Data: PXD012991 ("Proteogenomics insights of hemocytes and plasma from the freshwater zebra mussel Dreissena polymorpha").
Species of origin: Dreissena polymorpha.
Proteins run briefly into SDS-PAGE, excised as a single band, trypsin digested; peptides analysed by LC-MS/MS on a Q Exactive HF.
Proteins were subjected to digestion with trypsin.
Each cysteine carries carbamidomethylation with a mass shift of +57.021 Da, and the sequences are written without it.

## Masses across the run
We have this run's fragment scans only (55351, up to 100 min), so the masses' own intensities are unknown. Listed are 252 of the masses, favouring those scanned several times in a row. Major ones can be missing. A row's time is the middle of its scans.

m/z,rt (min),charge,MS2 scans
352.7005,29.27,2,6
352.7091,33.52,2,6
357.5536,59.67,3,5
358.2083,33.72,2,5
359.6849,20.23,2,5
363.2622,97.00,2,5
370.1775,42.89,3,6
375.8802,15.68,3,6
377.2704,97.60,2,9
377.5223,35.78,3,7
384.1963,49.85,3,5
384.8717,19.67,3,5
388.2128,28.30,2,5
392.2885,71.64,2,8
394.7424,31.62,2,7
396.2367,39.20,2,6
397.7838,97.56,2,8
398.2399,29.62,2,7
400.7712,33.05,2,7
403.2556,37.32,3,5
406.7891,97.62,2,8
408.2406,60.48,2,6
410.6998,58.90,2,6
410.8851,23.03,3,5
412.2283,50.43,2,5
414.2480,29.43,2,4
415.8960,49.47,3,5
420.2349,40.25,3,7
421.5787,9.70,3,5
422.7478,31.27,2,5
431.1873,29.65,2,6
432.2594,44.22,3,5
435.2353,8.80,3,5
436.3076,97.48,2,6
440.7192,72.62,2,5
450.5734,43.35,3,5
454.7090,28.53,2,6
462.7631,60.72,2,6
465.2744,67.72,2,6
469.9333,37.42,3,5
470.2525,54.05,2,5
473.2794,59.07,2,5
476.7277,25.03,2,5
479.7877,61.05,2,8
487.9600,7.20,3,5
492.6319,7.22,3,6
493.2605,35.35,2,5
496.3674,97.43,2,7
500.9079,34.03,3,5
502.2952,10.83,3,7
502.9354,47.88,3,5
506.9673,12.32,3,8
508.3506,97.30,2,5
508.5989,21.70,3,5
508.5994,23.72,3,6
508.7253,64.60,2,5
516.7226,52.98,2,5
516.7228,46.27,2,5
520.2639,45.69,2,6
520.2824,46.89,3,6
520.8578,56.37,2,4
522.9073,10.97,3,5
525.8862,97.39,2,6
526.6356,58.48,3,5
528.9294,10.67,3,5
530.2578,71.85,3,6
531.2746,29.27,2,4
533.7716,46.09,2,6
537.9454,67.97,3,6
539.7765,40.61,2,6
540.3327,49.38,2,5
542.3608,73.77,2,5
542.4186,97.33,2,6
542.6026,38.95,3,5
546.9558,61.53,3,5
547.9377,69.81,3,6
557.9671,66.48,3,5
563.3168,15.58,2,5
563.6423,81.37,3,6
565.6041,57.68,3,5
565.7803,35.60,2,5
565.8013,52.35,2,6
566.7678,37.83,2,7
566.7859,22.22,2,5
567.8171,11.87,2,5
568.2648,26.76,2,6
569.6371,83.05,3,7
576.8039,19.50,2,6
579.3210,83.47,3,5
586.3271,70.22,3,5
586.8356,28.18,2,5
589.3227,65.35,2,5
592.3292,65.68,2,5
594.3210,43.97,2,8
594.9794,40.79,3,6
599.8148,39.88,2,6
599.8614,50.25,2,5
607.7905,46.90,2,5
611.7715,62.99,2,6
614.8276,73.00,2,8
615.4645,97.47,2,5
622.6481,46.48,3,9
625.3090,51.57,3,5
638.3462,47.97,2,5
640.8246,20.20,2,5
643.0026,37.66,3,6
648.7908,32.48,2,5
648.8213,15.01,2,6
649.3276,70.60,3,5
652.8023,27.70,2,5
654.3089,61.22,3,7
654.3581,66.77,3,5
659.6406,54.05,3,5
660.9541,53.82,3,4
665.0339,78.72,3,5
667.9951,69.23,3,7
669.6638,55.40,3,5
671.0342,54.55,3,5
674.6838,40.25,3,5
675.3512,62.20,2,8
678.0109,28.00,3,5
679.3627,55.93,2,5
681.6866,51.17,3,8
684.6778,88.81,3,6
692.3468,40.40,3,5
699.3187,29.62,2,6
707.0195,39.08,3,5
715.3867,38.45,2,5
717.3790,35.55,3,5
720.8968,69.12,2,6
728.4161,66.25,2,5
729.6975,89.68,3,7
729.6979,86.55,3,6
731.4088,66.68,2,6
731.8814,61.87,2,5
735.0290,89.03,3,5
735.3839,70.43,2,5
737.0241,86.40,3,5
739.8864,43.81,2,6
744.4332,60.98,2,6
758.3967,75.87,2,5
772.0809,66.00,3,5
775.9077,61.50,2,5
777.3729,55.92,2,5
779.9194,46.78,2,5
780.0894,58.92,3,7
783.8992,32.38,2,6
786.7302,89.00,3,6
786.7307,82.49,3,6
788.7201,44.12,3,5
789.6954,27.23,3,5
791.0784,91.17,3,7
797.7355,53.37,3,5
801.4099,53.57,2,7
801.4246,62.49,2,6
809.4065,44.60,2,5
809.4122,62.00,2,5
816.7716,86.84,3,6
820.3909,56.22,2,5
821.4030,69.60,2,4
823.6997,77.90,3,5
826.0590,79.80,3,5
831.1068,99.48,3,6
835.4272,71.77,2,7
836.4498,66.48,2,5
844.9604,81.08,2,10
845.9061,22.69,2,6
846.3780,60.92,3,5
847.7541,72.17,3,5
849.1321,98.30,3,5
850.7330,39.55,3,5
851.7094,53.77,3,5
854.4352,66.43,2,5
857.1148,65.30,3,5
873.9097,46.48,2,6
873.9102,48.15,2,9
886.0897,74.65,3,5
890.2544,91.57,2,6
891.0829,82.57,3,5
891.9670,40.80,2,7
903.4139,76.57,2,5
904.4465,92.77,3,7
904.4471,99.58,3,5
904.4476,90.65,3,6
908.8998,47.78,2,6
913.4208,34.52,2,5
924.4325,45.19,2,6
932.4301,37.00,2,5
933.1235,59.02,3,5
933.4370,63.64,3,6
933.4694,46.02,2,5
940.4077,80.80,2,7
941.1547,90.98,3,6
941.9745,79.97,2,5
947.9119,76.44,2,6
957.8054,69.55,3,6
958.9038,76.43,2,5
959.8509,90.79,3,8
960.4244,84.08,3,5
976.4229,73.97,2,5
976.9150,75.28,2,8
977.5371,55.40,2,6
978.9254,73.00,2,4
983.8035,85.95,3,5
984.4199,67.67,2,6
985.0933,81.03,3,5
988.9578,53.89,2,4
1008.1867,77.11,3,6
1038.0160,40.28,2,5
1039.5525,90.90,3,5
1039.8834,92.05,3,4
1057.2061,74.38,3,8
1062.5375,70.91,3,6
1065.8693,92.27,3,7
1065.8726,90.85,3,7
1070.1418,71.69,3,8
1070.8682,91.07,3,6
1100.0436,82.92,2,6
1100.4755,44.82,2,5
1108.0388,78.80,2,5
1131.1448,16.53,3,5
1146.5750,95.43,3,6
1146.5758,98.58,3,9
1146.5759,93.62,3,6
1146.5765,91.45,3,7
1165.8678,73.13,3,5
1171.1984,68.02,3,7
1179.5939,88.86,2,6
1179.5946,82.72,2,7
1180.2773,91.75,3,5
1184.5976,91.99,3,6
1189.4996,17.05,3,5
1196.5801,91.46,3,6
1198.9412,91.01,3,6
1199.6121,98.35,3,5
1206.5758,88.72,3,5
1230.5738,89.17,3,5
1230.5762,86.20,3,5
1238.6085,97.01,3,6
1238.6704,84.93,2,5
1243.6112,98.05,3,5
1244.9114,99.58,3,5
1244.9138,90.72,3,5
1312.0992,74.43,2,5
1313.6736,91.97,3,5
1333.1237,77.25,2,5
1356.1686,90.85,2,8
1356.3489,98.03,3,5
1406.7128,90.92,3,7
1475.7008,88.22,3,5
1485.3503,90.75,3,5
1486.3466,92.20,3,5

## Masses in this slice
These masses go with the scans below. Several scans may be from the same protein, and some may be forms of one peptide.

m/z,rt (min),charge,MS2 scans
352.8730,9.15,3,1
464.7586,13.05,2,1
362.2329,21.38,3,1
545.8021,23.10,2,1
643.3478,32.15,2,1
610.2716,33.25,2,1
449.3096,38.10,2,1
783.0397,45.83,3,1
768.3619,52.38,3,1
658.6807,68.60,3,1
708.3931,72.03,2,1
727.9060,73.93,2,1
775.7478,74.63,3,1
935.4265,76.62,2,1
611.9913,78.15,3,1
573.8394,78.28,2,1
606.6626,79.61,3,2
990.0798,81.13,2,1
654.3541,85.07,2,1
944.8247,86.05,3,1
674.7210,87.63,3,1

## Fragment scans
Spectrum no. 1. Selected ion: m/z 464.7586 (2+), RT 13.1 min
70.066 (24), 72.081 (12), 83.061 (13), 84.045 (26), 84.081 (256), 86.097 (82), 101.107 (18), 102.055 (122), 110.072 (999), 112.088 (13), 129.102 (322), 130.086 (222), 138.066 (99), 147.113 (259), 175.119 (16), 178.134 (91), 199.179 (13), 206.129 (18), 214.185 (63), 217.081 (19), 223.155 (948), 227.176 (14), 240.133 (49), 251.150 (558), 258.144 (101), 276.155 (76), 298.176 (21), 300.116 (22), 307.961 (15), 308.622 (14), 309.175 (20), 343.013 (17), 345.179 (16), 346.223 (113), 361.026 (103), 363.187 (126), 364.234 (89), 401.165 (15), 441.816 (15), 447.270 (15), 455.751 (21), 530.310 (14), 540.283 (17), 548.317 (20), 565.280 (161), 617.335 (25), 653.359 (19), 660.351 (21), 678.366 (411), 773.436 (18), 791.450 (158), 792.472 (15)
Candidates: {"HIITTSEK": "firm, 99%"}
Protein: Cytochrome c oxidase subunit 2 (COX2, A0A1P8NLX1)
Peaks accounted for: H immonium = 110.072; a2 = 223.155; b2 = 251.150; y6 = 678.366; y1-H2O = 129.102; y1 = 147.113; K-NH3 immonium = 84.081; y1-NH3 = 130.086; y5 = 565.280; y7 = 791.450; y3 = 363.187; E immonium = 102.055; b3-H2O = 346.223; y2-H2O = 258.144; b3 = 364.234; L/I immonium = 86.097; y2 = 276.155; E-H2O immonium = 84.045; y6-H2O = 660.351; precursor-H2O²⁺ = 455.751; b5-H2O = 548.317; internal SE = 217.081; b6 = 653.359; y7-H2O = 773.436; K immonium = 101.107; y3-H2O = 345.179; b4-H2O = 447.270; internal II = 227.176; internal II-CO = 199.179

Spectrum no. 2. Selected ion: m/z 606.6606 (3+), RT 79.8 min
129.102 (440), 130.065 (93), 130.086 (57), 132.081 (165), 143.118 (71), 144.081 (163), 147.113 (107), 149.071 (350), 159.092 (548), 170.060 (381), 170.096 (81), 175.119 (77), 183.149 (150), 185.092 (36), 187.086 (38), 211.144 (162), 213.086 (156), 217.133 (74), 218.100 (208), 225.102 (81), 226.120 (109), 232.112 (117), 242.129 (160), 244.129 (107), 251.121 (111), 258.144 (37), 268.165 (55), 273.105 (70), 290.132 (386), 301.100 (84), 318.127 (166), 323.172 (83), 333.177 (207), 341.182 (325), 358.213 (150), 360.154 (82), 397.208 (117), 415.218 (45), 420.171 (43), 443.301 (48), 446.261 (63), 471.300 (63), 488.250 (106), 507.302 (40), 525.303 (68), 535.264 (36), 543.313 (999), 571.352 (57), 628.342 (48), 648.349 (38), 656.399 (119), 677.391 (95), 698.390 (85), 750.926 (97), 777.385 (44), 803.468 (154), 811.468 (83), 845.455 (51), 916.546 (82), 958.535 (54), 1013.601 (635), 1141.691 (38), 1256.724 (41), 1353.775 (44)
Candidates: {"WMFPDKPLFIPLGEK": "firm, 99%"}
Protein: Cytochrome c oxidase subunit 2 (COX2, A0A1P8NLX1)
Peaks accounted for: y5 = 543.313; y9 = 1013.601; W immonium = 159.092; y1-H2O = 129.102; a2 = 290.132; internal PDK = 341.182; y3 = 333.177; b2 = 318.127; internal PL = 211.144; internal PD = 213.086; y7 = 803.468; internal PL-CO = 183.149; internal PLF = 358.213; y6 = 656.399; internal PLGE = 397.208; y1 = 147.113; internal DK = 244.129; internal FPDK = 488.250; y13²⁺ = 750.926; y12²⁺ = 677.391; internal PDKPLF = 698.390; y8 = 916.546; internal FPD = 360.154; y5-H2O = 525.303; y4 = 446.261; y10²⁺ = 571.352; y1-NH3 = 130.086; internal PLG = 268.165; y12 = 1353.775; y11 = 1256.724; y9²⁺ = 507.302; y10 = 1141.691; y2-H2O = 258.144; internal PD-CO = 185.092

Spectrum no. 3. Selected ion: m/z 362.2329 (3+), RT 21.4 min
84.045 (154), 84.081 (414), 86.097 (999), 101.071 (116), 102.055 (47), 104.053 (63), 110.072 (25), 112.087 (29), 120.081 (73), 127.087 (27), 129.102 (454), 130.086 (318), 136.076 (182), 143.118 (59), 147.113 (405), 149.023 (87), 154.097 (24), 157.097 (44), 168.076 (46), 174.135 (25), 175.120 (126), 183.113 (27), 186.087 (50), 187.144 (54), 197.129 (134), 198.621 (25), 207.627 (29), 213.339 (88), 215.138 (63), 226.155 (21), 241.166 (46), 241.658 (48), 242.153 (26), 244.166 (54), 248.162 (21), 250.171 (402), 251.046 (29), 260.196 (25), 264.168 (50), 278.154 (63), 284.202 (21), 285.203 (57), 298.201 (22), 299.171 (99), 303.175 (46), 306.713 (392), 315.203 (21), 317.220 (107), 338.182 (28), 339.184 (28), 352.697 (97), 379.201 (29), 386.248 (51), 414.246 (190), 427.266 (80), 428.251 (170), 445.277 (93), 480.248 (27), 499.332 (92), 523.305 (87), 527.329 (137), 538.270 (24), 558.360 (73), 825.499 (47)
Candidates: {"RKEIIQGLK": "firm, 99%"}
Protein: glutamine--fructose-6-phosphate transaminase (isomerizing) (DPMN_029945, A0A9D4RHL1)
Peaks accounted for: L/I immonium = 86.097; y1-H2O = 129.102; K-NH3 immonium = 84.081; y1 = 147.113; y1-NH3 = 130.086; b3 = 414.246; y4-NH3 = 428.251; E-H2O immonium = 84.045; b4 = 527.329; Q immonium = 101.071; y3 = 317.220; internal IQG = 299.171; y4 = 445.277; a4 = 499.332; y4-H2O = 427.266; y5 = 558.360; b2 = 285.203; a3 = 386.248; b4²⁺ = 264.168; E immonium = 102.055; b7 = 825.499; R-NH3 immonium = 112.087; b3²⁺ = 207.627; b3-H2O²⁺ = 198.621; y2 = 260.196

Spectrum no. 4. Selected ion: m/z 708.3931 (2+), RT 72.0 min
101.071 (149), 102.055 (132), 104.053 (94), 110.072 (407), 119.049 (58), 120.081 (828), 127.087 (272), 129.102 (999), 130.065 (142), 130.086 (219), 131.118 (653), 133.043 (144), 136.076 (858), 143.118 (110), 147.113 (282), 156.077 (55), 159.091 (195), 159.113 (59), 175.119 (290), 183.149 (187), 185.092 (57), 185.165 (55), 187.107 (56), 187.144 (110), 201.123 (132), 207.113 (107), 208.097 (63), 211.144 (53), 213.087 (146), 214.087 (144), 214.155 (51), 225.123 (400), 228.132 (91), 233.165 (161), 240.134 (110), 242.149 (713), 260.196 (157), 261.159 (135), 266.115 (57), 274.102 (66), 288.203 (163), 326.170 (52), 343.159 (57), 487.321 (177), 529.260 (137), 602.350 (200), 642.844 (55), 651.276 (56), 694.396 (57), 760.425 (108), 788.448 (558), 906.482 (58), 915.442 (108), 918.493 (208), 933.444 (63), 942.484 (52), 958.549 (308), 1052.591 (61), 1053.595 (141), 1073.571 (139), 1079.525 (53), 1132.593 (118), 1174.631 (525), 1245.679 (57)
Candidates: {"LQTDGISVDNLLK": "firm, 99%"}
Protein: BTB domain-containing protein (DPMN_001669, A0A9D4MK78)
Peaks accounted for: y1-H2O = 129.102; b2 = 242.149; y7 = 788.448; y11 = 1174.631; b2-NH3 = 225.123; y9 = 958.549; y1 = 147.113; y1-NH3 = 130.086; y5 = 602.350; y4 = 487.321; y2 = 260.196; Q immonium = 101.071; y10 = 1073.571; internal TDG = 274.102; internal DNL = 343.159; y12-H2O²⁺ = 642.844; b3-NH3 = 326.170; a2 = 214.155

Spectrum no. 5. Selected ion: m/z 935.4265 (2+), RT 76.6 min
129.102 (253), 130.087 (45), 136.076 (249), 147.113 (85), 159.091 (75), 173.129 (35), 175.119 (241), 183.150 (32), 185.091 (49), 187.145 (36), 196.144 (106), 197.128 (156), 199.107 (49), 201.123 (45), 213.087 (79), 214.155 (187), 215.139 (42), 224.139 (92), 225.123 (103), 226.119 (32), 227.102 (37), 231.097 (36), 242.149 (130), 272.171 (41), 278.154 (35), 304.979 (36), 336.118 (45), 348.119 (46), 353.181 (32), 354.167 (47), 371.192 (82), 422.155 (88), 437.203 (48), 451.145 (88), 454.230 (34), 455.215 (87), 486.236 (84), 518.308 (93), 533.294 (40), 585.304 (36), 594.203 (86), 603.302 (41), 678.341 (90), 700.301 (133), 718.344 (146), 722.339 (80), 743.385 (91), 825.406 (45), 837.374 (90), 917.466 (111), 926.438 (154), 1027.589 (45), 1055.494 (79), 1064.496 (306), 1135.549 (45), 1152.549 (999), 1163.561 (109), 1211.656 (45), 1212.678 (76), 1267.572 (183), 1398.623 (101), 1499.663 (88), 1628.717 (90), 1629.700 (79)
Candidates: {"QLETMDPETFCPFVR": "firm, 99%"}
Protein: BTB domain-containing protein (DPMN_001669, A0A9D4MK78)
Peaks accounted for: y9 = 1152.549; y1 = 175.119; a2 = 214.155; y10 = 1267.572; b6-H2O = 700.301; b2 = 242.149; b2-NH3 = 225.123; y11 = 1398.623; y4 = 518.308; b2-H2O = 224.139; y5 = 678.341; y13 = 1628.717; y12 = 1499.663; b4-NH3 = 455.215; b3 = 371.192; y8 = 1055.494; internal DP = 213.087; internal PE-CO = 199.107; internal DP-CO = 185.091; b3-NH3 = 354.167; internal TMD = 348.119; y6 = 825.406; internal PE = 227.102; internal ET = 231.097; b4-H2O = 454.230; b3-H2O = 353.181

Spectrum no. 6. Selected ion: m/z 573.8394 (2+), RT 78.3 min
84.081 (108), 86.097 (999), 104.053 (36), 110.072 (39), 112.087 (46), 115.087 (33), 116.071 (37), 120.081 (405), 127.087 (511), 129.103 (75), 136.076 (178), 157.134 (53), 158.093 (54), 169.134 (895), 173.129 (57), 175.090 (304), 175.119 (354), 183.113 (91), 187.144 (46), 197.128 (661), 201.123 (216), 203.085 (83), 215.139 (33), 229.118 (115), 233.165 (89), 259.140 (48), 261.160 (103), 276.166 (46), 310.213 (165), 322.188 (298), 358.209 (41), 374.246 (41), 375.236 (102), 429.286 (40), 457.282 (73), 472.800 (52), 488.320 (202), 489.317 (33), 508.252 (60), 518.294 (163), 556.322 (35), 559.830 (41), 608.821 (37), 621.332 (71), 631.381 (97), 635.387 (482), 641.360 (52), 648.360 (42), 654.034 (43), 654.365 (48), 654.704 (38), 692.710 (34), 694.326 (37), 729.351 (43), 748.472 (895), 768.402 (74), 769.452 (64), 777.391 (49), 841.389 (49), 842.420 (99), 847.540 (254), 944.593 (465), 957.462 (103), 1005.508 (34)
Candidates: {"AMPVLFIVTR": "firm, 99%"}
Protein: glutamine--fructose-6-phosphate transaminase (isomerizing) (DPMN_029945, A0A9D4RHL1)
Peaks accounted for: L/I immonium = 86.097; internal PV-CO = 169.134; y6 = 748.472; internal PV = 197.128; y5 = 635.387; y8 = 944.593; F immonium = 120.081; y1 = 175.119; a2 = 175.090; y7 = 847.540; internal VT = 201.123; y4 = 488.320; internal PVL = 310.213; internal LF = 261.160; y3 = 375.236; internal VT-H2O = 183.113; internal LF-CO = 233.165; b2 = 203.085; internal PVLF = 457.282; internal VT-CO = 173.129; y1-NH3 = 158.093; y8²⁺ = 472.800; y2-NH3 = 259.140; R-NH3 immonium = 112.087; y2 = 276.166; internal LFI = 374.246; y3-NH3 = 358.209; M immonium = 104.053
Likely interfering peptide: KPM(ox)TGYFLFLADFR, charge 3, m/z 574.63; its peaks: y2 = 322.188; y4 = 508.252; y5 = 621.332; b6 = 694.326; y6 = 768.402; b7 = 841.389

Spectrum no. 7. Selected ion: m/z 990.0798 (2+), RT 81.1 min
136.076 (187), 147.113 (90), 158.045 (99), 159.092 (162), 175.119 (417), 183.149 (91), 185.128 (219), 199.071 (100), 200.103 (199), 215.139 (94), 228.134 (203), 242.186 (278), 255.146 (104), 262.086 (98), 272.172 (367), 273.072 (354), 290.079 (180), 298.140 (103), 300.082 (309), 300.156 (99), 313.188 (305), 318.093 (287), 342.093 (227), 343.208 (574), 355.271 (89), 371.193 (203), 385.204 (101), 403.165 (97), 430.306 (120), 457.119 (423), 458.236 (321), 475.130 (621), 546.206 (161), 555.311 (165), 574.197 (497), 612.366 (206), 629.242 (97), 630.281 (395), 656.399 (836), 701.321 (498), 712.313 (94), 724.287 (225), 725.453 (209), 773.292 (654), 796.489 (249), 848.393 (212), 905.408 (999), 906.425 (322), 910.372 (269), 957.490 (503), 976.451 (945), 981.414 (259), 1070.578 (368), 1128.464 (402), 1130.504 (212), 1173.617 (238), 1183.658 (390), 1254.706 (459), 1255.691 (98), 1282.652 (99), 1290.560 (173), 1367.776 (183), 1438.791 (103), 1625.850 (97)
Candidates: {"LKIDAALAILGEDPEALVK": "firm, 99%"}
Protein: Cytochrome c oxidase subunit 2 (COX2, A0A1P8NLX1)
Peaks accounted for: y6 = 656.399; y9 = 957.490; y12 = 1254.706; y11 = 1183.658; y10 = 1070.578; b2 = 242.186; b8 = 796.489; b7 = 725.453; b6 = 612.366; internal IDAA = 371.193; y13 = 1367.776; y4 = 430.306; y14 = 1438.791; internal PEA = 298.140; internal IDA = 300.156; y1 = 147.113; b3 = 355.271
Likely interfering peptide: CDDSDVAALVVDNGSGMCKAGFAGDDAPR, charge 3, m/z 990.77; its peaks: y1 = 175.119; y2 = 272.172; y3 = 343.208; y4 = 458.236; y6 = 630.281; y7 = 701.321; y8 = 848.393; y9 = 905.408; y10 = 976.451

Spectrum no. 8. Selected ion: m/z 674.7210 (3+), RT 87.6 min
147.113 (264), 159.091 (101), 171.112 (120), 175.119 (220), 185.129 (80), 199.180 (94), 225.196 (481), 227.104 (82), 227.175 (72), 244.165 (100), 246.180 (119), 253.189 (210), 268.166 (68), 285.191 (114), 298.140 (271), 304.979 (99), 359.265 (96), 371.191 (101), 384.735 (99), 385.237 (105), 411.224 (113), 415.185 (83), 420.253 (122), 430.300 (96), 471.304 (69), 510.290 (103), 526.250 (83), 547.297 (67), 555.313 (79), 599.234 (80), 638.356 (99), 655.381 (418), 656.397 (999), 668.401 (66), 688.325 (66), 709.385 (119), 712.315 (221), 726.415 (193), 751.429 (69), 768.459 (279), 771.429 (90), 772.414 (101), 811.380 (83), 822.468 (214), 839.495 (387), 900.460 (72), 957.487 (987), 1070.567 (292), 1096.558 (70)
Compared with scan 7, this peptide measures about 43.00 Da heavier. Shared peaks include scan 7's y1, y4, y6, y9 and y10. Moved by the same mass: that scan's b7 to 768.459, b8 to 839.495.
Candidates: {"(carb)-LKIDAALAILGEDPEALVK": "tentative, 55%", "LK(carb)IDAALAILGEDPEALVK": "speculative, 30%"}
Protein: Cytochrome c oxidase subunit 2 (COX2, A0A1P8NLX1)
Fragments explained for the leading candidate: y6 = 656.397; y9 = 957.487; b6 = 655.381; b8 = 839.495; y10 = 1070.567; b7 = 768.459; internal PEA = 298.140; y1 = 147.113; b8-NH3 = 822.468; b8²⁺ = 420.253; internal LG = 171.112; y2 = 246.180; b2 = 285.191; internal PEAL = 411.224; internal PEALV = 510.290; internal IDAA = 371.191; b7²⁺ = 384.735; b6-NH3 = 638.356; y3 = 359.265; y4 = 430.300; internal IL-CO = 199.180; y7 = 771.429; internal LGED = 415.185; internal PE = 227.104; internal AL = 185.129; internal IL = 227.175; y8 = 900.460; b7-NH3 = 751.429; b2-NH3 = 268.166

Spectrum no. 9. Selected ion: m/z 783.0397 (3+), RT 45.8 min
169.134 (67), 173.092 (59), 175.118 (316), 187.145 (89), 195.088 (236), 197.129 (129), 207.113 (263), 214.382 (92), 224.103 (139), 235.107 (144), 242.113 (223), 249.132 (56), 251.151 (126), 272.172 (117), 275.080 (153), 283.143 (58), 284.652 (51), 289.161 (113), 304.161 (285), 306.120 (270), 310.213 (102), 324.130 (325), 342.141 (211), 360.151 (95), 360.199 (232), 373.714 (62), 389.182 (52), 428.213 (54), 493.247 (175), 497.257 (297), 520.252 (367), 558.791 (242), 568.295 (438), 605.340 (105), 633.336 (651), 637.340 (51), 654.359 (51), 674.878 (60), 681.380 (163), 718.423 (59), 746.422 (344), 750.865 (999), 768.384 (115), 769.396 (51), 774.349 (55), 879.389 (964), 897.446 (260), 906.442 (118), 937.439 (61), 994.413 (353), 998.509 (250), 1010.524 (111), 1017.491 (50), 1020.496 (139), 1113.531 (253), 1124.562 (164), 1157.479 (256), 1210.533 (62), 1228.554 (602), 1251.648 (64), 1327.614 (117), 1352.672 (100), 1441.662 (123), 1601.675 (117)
Candidates: {"HGEPVIICNVDDTDTIAHANR": "firm, 99%"}
Protein: glutamine--fructose-6-phosphate transaminase (isomerizing) (DPMN_029945, A0A9D4RHL1)
Peaks accounted for: b6 = 633.336; y11 = 1228.554; y5 = 568.295; b5 = 520.252; b7 = 746.422; b3 = 324.130; y1 = 175.118; y4 = 497.257; b3-H2O = 306.120; y8 = 897.446; y10 = 1113.531; y9 = 998.509; b2 = 195.088; y3 = 360.199; y6 = 681.380; internal CN = 275.080; b9 = 1020.496; internal PV = 197.129; y13 = 1441.662; b8 = 906.442; y14 = 1601.675; y12 = 1327.614; y2 = 289.161; a6 = 605.340; internal PVI = 310.213; internal PV-CO = 169.134; b7²⁺ = 373.714; y11-H2O = 1210.533; a7 = 718.423; y4²⁺ = 249.132; b14-H2O²⁺ = 774.349; y5²⁺ = 284.652

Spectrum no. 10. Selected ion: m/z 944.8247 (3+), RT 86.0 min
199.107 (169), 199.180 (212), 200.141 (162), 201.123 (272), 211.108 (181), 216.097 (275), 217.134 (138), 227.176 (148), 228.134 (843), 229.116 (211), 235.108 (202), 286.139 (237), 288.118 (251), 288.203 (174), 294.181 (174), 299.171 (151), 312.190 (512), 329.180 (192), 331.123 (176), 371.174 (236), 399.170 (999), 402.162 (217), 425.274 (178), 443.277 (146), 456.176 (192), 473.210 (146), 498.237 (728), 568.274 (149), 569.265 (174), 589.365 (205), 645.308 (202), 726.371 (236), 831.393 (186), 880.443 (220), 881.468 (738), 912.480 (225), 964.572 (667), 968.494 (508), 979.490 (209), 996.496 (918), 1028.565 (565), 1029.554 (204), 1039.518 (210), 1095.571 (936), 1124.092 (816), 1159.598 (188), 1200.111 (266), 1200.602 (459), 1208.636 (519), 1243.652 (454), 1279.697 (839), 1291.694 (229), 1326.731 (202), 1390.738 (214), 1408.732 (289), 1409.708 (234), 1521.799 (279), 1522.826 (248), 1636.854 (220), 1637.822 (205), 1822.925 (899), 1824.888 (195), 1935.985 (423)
Candidates: {"LNTDAAPTILGEDLEALVDYENSKLK": "firm, 99%"}
Protein: Cytochrome c oxidase subunit 2 (COX2, A0A1P8NLX1)
Peaks accounted for: y9 = 1095.571; y8 = 996.496; y16 = 1822.925; b2 = 228.134; y11 = 1279.697; y20²⁺ = 1124.092; y7 = 881.468; y10 = 1208.636; internal PTI = 312.190; y17²⁺ = 968.494; y23-H2O²⁺ = 1243.652; y17 = 1935.985; y12 = 1408.732; y13 = 1521.799; internal NT = 216.097; internal DL-CO = 201.123; internal TDA = 288.118; b9-NH3 = 880.443; y14 = 1636.854; internal NTDA = 402.162; y12-H2O = 1390.738; internal IL-CO = 199.180; internal DL = 229.116; y8-NH3 = 979.490; y5 = 589.365; b3 = 329.180; y21²⁺ = 1159.598; b2-NH3 = 211.108; internal PTIL = 425.274; internal NTD = 331.123; internal PTI-H2O = 294.181; b6-NH3 = 569.265; internal PT = 199.107; a2 = 200.141; b6-H2O = 568.274; internal IL = 227.176

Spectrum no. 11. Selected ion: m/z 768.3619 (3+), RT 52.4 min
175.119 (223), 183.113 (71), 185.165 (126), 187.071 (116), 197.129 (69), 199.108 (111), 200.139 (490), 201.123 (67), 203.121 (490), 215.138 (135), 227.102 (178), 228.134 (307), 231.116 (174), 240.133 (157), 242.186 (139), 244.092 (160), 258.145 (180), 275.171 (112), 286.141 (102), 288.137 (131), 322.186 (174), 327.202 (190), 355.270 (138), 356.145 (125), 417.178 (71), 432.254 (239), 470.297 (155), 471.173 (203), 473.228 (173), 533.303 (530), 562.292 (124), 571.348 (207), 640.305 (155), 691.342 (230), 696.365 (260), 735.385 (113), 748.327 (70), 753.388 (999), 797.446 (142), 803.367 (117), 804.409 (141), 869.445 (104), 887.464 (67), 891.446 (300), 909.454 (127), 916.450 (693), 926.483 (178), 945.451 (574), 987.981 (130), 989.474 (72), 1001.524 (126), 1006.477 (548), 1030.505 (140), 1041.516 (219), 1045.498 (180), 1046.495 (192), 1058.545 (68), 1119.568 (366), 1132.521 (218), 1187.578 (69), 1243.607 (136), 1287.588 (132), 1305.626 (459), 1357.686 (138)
Candidates: {"KLIDTPEEDQSEYGYTGSRI selected as M+2": "tentative, 50%", "KLIDTPEEDQ(deam)SEYGYTGSRI selected as M+1": "speculative, 35%"}
Protein: Uncharacterized protein (DPMN_077780, A0A9D4BNL8)
Fragments explained for the leading candidate: y7 = 753.388; y8 = 916.450; y5 = 533.303; y6 = 696.365; y4 = 432.254; b9 = 1041.516; y10 = 1132.521; b5 = 571.348; internal PEED = 471.173; y9 M+1 = 1046.495; y9 = 1045.498; b8 = 926.483; b4 = 470.297; b7 = 797.446; b2 = 242.186; b3 = 355.270; b8-NH3 = 909.454; internal PEE = 356.145; b14²⁺ = 803.367; y7-H2O = 735.385

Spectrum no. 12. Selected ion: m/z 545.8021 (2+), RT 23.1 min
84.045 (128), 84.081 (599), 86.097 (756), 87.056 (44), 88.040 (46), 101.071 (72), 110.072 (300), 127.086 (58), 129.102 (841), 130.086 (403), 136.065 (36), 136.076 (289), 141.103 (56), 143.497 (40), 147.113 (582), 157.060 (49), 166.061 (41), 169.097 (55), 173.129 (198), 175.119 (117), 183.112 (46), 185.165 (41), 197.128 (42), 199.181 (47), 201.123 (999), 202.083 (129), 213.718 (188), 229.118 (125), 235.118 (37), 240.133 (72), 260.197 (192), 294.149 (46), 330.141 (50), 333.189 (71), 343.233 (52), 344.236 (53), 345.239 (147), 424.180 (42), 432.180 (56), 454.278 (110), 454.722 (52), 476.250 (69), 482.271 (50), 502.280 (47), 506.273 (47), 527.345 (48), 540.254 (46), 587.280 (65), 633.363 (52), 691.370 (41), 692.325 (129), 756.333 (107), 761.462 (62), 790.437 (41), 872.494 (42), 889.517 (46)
Candidates: {"SNQKEMLLK": "firm, 99%"}
Protein: Uncharacterized protein (DPMN_116263, A0A9D4QTE2)
Peaks accounted for: y1-H2O = 129.102; L/I immonium = 86.097; K-NH3 immonium = 84.081; y1 = 147.113; y1-NH3 = 130.086; y2 = 260.197; b2 = 202.083; E-H2O immonium = 84.045; Q immonium = 101.071; b5 = 587.280; y6 = 761.462; y5 = 633.363; b3 = 330.141; y8²⁺ = 502.280; y7 = 889.517; N immonium = 87.056; y7-NH3 = 872.494

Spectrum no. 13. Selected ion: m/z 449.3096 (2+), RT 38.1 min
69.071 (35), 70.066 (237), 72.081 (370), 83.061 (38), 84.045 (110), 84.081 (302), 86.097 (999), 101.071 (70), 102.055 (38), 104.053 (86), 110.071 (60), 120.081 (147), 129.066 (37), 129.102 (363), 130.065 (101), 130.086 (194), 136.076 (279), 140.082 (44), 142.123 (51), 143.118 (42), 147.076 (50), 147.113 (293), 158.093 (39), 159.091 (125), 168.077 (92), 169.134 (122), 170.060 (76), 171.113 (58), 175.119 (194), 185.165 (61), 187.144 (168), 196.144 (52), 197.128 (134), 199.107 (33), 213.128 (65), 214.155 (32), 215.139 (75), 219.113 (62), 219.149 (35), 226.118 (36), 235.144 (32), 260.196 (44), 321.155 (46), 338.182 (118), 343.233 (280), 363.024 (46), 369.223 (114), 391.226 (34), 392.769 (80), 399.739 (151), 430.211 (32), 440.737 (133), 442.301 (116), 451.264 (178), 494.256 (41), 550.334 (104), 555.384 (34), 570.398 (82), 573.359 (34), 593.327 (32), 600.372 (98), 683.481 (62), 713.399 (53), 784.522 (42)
Candidates: {"ITIKVPVK": "firm, 99%"}
Protein: Uncharacterized protein (DPMN_116263, A0A9D4QTE2)
Peaks accounted for: L/I immonium = 86.097; V immonium = 72.081; y1-H2O = 129.102; K-NH3 immonium = 84.081; y1 = 147.113; y3 = 343.233; P immonium = 70.066; y1-NH3 = 130.086; a2 = 187.144; b2-H2O = 197.128; y4 = 442.301; y5 = 570.398; y7²⁺ = 392.769; b2 = 215.139; y6 = 683.481; y7 = 784.522; b5 = 555.384

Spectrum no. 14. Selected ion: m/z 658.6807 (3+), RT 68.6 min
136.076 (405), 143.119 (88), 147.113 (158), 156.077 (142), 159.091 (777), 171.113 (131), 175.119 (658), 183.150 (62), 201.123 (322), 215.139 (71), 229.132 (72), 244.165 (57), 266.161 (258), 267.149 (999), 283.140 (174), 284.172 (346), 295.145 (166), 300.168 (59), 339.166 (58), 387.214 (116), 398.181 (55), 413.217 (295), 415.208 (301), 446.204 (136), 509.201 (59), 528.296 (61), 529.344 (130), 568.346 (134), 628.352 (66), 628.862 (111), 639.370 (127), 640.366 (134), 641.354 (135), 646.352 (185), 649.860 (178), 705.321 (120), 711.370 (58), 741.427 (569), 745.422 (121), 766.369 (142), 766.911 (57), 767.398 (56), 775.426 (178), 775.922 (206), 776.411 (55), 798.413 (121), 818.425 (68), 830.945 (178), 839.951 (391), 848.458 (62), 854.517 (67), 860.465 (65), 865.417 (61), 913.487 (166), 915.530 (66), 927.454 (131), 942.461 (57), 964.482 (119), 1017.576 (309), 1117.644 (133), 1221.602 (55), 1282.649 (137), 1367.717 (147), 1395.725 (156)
Candidates: {"FFEADRVVQELQNIHK selected as M+1": "firm, 99%"}
Protein: Uncharacterized protein (DPMN_077780, A0A9D4BNL8)
Peaks accounted for: a2 = 267.149; y14²⁺ = 839.951; y2 = 284.172; y2-H2O = 266.161; y13²⁺ M+1 = 775.922; y13²⁺ = 775.426; y14-H2O²⁺ = 830.945; y15²⁺ = 913.487; b2 = 295.145; y1 = 147.113; b8 = 964.482; b7 = 865.417; y13-NH3²⁺ = 766.911; b10 = 1221.602

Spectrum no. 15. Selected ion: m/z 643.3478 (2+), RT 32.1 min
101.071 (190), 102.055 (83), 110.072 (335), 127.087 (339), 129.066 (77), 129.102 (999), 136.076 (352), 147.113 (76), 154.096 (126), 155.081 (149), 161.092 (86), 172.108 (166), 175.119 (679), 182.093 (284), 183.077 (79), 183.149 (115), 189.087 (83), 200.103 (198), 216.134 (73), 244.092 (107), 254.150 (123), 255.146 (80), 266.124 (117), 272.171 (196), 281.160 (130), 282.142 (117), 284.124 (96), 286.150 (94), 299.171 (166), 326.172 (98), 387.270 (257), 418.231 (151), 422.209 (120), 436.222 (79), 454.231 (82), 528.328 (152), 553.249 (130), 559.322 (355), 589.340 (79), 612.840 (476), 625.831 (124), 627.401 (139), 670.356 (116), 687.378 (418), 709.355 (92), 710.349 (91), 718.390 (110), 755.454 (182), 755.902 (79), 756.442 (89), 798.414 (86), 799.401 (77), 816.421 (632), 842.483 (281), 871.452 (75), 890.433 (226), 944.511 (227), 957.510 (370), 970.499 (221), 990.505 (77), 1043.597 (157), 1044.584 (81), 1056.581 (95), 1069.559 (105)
Candidates: {"QSLDSDRPVIR": "speculative, 35%", "something else": "fair, 65%"}
Protein: Uncharacterized protein (DPMN_083593, A0A9D4BHU8), if the peptide is right
Peaks accounted for: y1 = 175.119; y8 = 957.510; y7 = 842.483; y3 = 387.270; a1 = 101.071; y6 = 755.454

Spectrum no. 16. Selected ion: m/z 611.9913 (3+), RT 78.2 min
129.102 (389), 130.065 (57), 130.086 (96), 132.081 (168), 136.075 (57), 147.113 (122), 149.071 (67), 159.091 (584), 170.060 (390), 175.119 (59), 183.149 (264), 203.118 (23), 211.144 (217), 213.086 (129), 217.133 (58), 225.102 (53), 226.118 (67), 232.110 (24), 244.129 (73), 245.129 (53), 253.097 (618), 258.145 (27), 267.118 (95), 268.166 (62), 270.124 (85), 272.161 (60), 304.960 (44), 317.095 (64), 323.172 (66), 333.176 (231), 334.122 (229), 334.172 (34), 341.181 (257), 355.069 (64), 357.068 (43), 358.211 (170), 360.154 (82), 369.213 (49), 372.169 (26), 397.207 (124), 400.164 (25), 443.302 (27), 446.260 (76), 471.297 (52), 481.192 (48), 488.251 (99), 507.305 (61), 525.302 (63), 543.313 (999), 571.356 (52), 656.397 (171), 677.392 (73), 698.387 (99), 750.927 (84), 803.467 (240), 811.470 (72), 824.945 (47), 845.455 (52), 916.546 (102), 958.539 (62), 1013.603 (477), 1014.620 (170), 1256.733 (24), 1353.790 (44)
Compared with scan 2, the neutral mass is about 15.99 Da heavier. Recurring here: scan 2's y8, y9, y9²⁺, y10²⁺, y11, y12, y12²⁺ and y13²⁺. Shifted by that mass: scan 2's b2 to 334.122.
Candidates: {"WM(ox)FPDKPLFIPLGEK": "firm, 99%"}
Protein: Cytochrome c oxidase subunit 2 (COX2, A0A1P8NLX1)
Peaks accounted for: y5 = 543.313; W immonium = 159.091; y9 = 1013.603; y1-H2O = 129.102; internal PL-CO = 183.149; internal PDK = 341.181; y7 = 803.467; y3 = 333.176; b2 = 334.122; internal PL = 211.144; y6 = 656.397; internal PLF = 358.211; internal PD = 213.086; internal PLGE = 397.207; y1 = 147.113; y8 = 916.546; internal PDKPLF = 698.387; internal FPDK = 488.251; y1-NH3 = 130.086; b2-CH4SO = 270.124; y13²⁺ = 750.927; internal FPD = 360.154; y4 = 446.260; internal DK = 244.129; y12²⁺ = 677.392; y5-H2O = 525.302; internal PLG = 268.166; y9²⁺ = 507.305; y5²⁺ = 272.161; internal FP-CO = 217.133; internal FP = 245.129; y10²⁺ = 571.356; internal PLFI = 471.297; b3 = 481.192; y12 = 1353.790; y2-H2O = 258.145; y11 = 1256.733

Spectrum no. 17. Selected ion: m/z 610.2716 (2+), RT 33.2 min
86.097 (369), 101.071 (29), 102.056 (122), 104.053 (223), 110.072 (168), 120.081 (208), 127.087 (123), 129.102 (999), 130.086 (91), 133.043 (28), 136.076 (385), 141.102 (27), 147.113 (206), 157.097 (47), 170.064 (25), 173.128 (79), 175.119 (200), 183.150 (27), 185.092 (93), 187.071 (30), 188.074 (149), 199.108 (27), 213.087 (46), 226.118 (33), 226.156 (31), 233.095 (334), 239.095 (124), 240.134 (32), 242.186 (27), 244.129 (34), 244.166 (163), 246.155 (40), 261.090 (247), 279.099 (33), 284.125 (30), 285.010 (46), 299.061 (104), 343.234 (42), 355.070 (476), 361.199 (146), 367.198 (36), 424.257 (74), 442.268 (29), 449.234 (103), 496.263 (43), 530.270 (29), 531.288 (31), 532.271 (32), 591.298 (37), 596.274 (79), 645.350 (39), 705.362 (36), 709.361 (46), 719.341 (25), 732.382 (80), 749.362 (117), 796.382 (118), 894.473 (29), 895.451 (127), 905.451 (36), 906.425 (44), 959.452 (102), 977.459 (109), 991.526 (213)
Candidates: {"MEYSIM(ox)SNTK": "firm, 99%"}
Protein: Cytochrome c oxidase subunit 2 (COX2, A0A1P8NLX1)
Peaks accounted for: y1-H2O = 129.102; Y immonium = 136.076; L/I immonium = 86.097; a2 = 233.095; b2 = 261.090; M immonium = 104.053; y1 = 147.113; y8-CH4SO = 895.451; E immonium = 102.056; y7 = 796.382; y4 = 449.234; y8 = 959.452; y1-NH3 = 130.086; y5 = 596.274; y6 = 709.361; y5-CH4SO = 532.271

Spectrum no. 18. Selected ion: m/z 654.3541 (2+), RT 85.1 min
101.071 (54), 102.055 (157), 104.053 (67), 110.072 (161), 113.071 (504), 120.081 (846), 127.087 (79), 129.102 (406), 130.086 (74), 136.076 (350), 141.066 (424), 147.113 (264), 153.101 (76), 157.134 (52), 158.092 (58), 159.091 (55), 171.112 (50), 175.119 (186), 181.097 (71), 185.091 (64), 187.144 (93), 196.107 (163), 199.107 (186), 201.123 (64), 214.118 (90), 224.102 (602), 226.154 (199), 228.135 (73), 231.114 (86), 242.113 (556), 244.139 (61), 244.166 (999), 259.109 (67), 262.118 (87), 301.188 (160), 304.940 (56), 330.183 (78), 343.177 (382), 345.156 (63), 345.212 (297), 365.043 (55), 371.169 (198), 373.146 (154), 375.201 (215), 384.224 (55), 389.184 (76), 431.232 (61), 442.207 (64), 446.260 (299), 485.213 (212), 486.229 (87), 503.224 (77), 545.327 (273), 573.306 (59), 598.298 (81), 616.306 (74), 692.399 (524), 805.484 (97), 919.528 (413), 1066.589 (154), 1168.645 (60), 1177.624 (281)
Candidates: {"(carb)-PTFNIFVTTPK": "fair, 75%", "something else": "speculative, 25%"}
Protein: L-dopachrome isomerase (DPMN_014726, A0A9D4S3R0), if the peptide is right
Peaks accounted for: y2 = 244.166; F immonium = 120.081; b2-H2O = 224.102; b2 = 242.113; y6 = 692.399; a1 = 113.071; b1 = 141.066; y8 = 919.528; y1-H2O = 129.102; y4 = 446.260; y3 = 345.212; y5 = 545.327; y1 = 147.113; internal FNI = 375.201; b4-H2O = 485.213; y2-H2O = 226.154; b3-H2O = 371.169; internal TP = 199.107; y9 = 1066.589; y7 = 805.484; a2 = 214.118; internal FN = 262.118; b5-H2O = 598.298; b4 = 503.224; b3 = 389.184; b5 = 616.306; y1-NH3 = 130.086; internal NI = 228.135; internal TP-H2O = 181.097; internal VT = 201.123; internal TP-CO = 171.112

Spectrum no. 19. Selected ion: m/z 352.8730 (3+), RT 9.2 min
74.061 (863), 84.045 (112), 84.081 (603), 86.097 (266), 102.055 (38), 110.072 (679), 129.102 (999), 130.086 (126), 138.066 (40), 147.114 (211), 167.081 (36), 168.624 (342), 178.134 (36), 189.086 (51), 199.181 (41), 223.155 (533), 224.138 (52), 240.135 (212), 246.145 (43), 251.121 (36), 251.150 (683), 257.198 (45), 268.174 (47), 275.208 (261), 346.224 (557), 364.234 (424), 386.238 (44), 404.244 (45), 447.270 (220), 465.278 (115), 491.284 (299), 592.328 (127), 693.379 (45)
Relative to scan 1, this peptide measures about 128.09 Da heavier. The peaks in common include that scan's b2, b3 and y1. Moved by the same mass: scan 1's y2 to 404.244 (y3 here), y3 to 491.284 (y4 here), y5 to 693.379 (y6 here).
Candidates: {"HIITTSEKK": "firm, 99%"}
Protein: Cytochrome c oxidase subunit 2 (COX2, A0A1P8NLX1)
Peaks accounted for: y1-H2O = 129.102; y1²⁺ = 74.061; b2 = 251.150; H immonium = 110.072; K-NH3 immonium = 84.081; b3-H2O = 346.224; a2 = 223.155; b3 = 364.234; y4 = 491.284; L/I immonium = 86.097; y2 = 275.208; b4-H2O = 447.270; y1 = 147.114; y5 = 592.328; y1-NH3 = 130.086; b4 = 465.278; E-H2O immonium = 84.045; b4-H2O²⁺ = 224.138; internal TS = 189.086; y3 = 404.244; y6 = 693.379; y2-H2O = 257.198; y3-H2O = 386.238; y4²⁺ = 246.145; E immonium = 102.055

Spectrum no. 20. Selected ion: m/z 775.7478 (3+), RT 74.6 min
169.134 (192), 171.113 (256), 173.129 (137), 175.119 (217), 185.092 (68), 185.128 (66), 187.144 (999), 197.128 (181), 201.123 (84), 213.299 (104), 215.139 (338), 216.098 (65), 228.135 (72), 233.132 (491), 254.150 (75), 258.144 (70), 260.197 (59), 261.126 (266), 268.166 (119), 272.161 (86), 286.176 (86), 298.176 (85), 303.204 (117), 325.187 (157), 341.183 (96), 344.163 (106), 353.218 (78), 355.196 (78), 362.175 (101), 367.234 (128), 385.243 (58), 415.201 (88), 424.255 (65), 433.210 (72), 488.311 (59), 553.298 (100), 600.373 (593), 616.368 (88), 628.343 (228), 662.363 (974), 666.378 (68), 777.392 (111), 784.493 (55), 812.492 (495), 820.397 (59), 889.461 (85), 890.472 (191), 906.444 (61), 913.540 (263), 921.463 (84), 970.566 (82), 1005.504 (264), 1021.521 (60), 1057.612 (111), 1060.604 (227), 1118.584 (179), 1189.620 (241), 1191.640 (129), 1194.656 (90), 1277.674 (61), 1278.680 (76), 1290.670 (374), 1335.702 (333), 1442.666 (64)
Candidates: {"VAITVNTADVM(ox)HSWAIPSLGVK": "good, 90%"}
Protein: Cytochrome c oxidase subunit 2 (COX2, A0A1P8NLX1)
Peaks accounted for: y6 = 600.373; b2 = 171.113; b4-H2O = 367.234; y3 = 303.204; y10 = 1057.612; y11 = 1194.656; y3-NH3 = 286.176; y17-CH4SO²⁺ = 889.461; y17²⁺ = 921.463; y9 = 970.566; y19²⁺ = 1021.521; b4 = 385.243; y8 = 784.493
Likely interfering peptide: M(ox)ITALDLDPNLYR, charge 2, m/z 775.90; its peaks: y1 = 175.119; b2 = 261.126; b3 = 362.175; b4 = 433.210; y5 = 662.363; y6 = 777.392; y7 = 890.472; y8 = 1005.504; y9 = 1118.584; y10 = 1189.620; y11 = 1290.670

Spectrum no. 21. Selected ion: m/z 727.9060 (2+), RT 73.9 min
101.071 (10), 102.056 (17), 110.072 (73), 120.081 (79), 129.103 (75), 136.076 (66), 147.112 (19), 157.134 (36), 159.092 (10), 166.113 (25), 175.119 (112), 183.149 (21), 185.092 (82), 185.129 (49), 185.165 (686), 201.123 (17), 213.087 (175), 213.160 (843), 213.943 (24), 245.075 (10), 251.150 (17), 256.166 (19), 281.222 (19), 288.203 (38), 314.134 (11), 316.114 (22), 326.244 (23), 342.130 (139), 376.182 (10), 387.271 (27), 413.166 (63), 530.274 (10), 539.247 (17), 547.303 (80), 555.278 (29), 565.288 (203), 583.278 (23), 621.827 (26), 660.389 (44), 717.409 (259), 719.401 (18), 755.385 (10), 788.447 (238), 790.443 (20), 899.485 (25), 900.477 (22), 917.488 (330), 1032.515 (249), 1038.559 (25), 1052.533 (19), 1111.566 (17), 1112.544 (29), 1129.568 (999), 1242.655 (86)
Candidates: {"VIIPDEAGLCVLR": "firm, 99%"}
Protein: Uncharacterized protein (DPMN_116263, A0A9D4QTE2)
Peaks accounted for: y10 = 1129.568; b2 = 213.160; a2 = 185.165; y8 = 917.488; y6 = 717.409; y9 = 1032.515; y7 = 788.447; y10²⁺ = 565.288; internal PD = 213.087; internal PDE = 342.130; y1 = 175.119; y11 = 1242.655; internal PD-CO = 185.092; y4 = 547.303; internal PDEA = 413.166; y5 = 660.389; y2 = 288.203; y10-NH3 = 1112.544; y3 = 387.271; y11²⁺ = 621.827; y8-H2O = 899.485; b3 = 326.244; internal DEA = 316.114; y10-H2O = 1111.566; E immonium = 102.056; y4-NH3 = 530.274; internal DE = 245.075

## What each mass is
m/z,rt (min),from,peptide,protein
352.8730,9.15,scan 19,HIITTSEKK,COX2
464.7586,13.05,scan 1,HIITTSEK,COX2
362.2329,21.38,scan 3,RKEIIQGLK,glutamine--fructose-6-phosphate transaminase (isomerizing) (A0A9D4RHL1)
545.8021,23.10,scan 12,SNQKEMLLK,Uncharacterized protein (A0A9D4QTE2)
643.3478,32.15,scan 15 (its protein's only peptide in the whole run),QSLDSDRPVIR (only a guess),"Uncharacterized protein (A0A9D4BHU8), if the peptide is right (rests on one peptide)"
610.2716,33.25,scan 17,MEYSIM(ox)SNTK,COX2
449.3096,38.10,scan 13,ITIKVPVK,Uncharacterized protein (A0A9D4QTE2)
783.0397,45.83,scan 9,HGEPVIICNVDDTDTIAHANR,glutamine--fructose-6-phosphate transaminase (isomerizing) (A0A9D4RHL1)
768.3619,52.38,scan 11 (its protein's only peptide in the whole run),KLIDTPEEDQSEYGYTGSRI selected as M+2 (uncertain),Uncharacterized protein (A0A9D4BNL8) (rests on one peptide)
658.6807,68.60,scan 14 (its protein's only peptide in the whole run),FFEADRVVQELQNIHK selected as M+1,Uncharacterized protein (A0A9D4BNL8) (rests on one peptide)
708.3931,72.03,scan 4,LQTDGISVDNLLK,BTB domain-containing protein (A0A9D4MK78)
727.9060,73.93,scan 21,VIIPDEAGLCVLR,Uncharacterized protein (A0A9D4QTE2)
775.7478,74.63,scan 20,VAITVNTADVM(ox)HSWAIPSLGVK,COX2
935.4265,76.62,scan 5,QLETMDPETFCPFVR,BTB domain-containing protein (A0A9D4MK78)
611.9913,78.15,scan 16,WM(ox)FPDKPLFIPLGEK,COX2
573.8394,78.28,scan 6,AMPVLFIVTR,glutamine--fructose-6-phosphate transaminase (isomerizing) (A0A9D4RHL1)
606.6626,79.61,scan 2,WMFPDKPLFIPLGEK,COX2
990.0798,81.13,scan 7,LKIDAALAILGEDPEALVK,COX2
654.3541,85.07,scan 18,(carb)-PTFNIFVTTPK (uncertain),"L-dopachrome isomerase (A0A9D4S3R0), if the peptide is right"
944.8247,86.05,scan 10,LNTDAAPTILGEDLEALVDYENSKLK,COX2
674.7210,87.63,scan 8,(carb)-LKIDAALAILGEDPEALVK (site uncertain),COX2

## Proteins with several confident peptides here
- Scans 1, 2, 7, 8, 10, 16, 17, 19 and 20: 7 peptides of Cytochrome c oxidase subunit 2 (COX2, A0A1P8NLX1). These scans cover residues 199-235, 316-368 and 429-437 of its 440 residues.
- Scans 3, 6 and 9: 3 peptides of glutamine--fructose-6-phosphate transaminase (isomerizing) (DPMN_029945, A0A9D4RHL1). These scans cover residues 486-494, 569-578 and 596-616 of its 663 residues.
- Scans 4 and 5: 2 peptides of BTB domain-containing protein (DPMN_001669, A0A9D4MK78). These scans cover residues 93-105 and 123-137 of its 474 residues.
- Scans 11 and 14: 2 peptides of Uncharacterized protein (DPMN_077780, A0A9D4BNL8). These scans cover residues 267-282 and 407-426 of its 426 residues.
- Scans 12, 13 and 21: 3 peptides of Uncharacterized protein (DPMN_116263, A0A9D4QTE2). These scans cover residues 72-79, 174-186 and 263-271 of its 338 residues.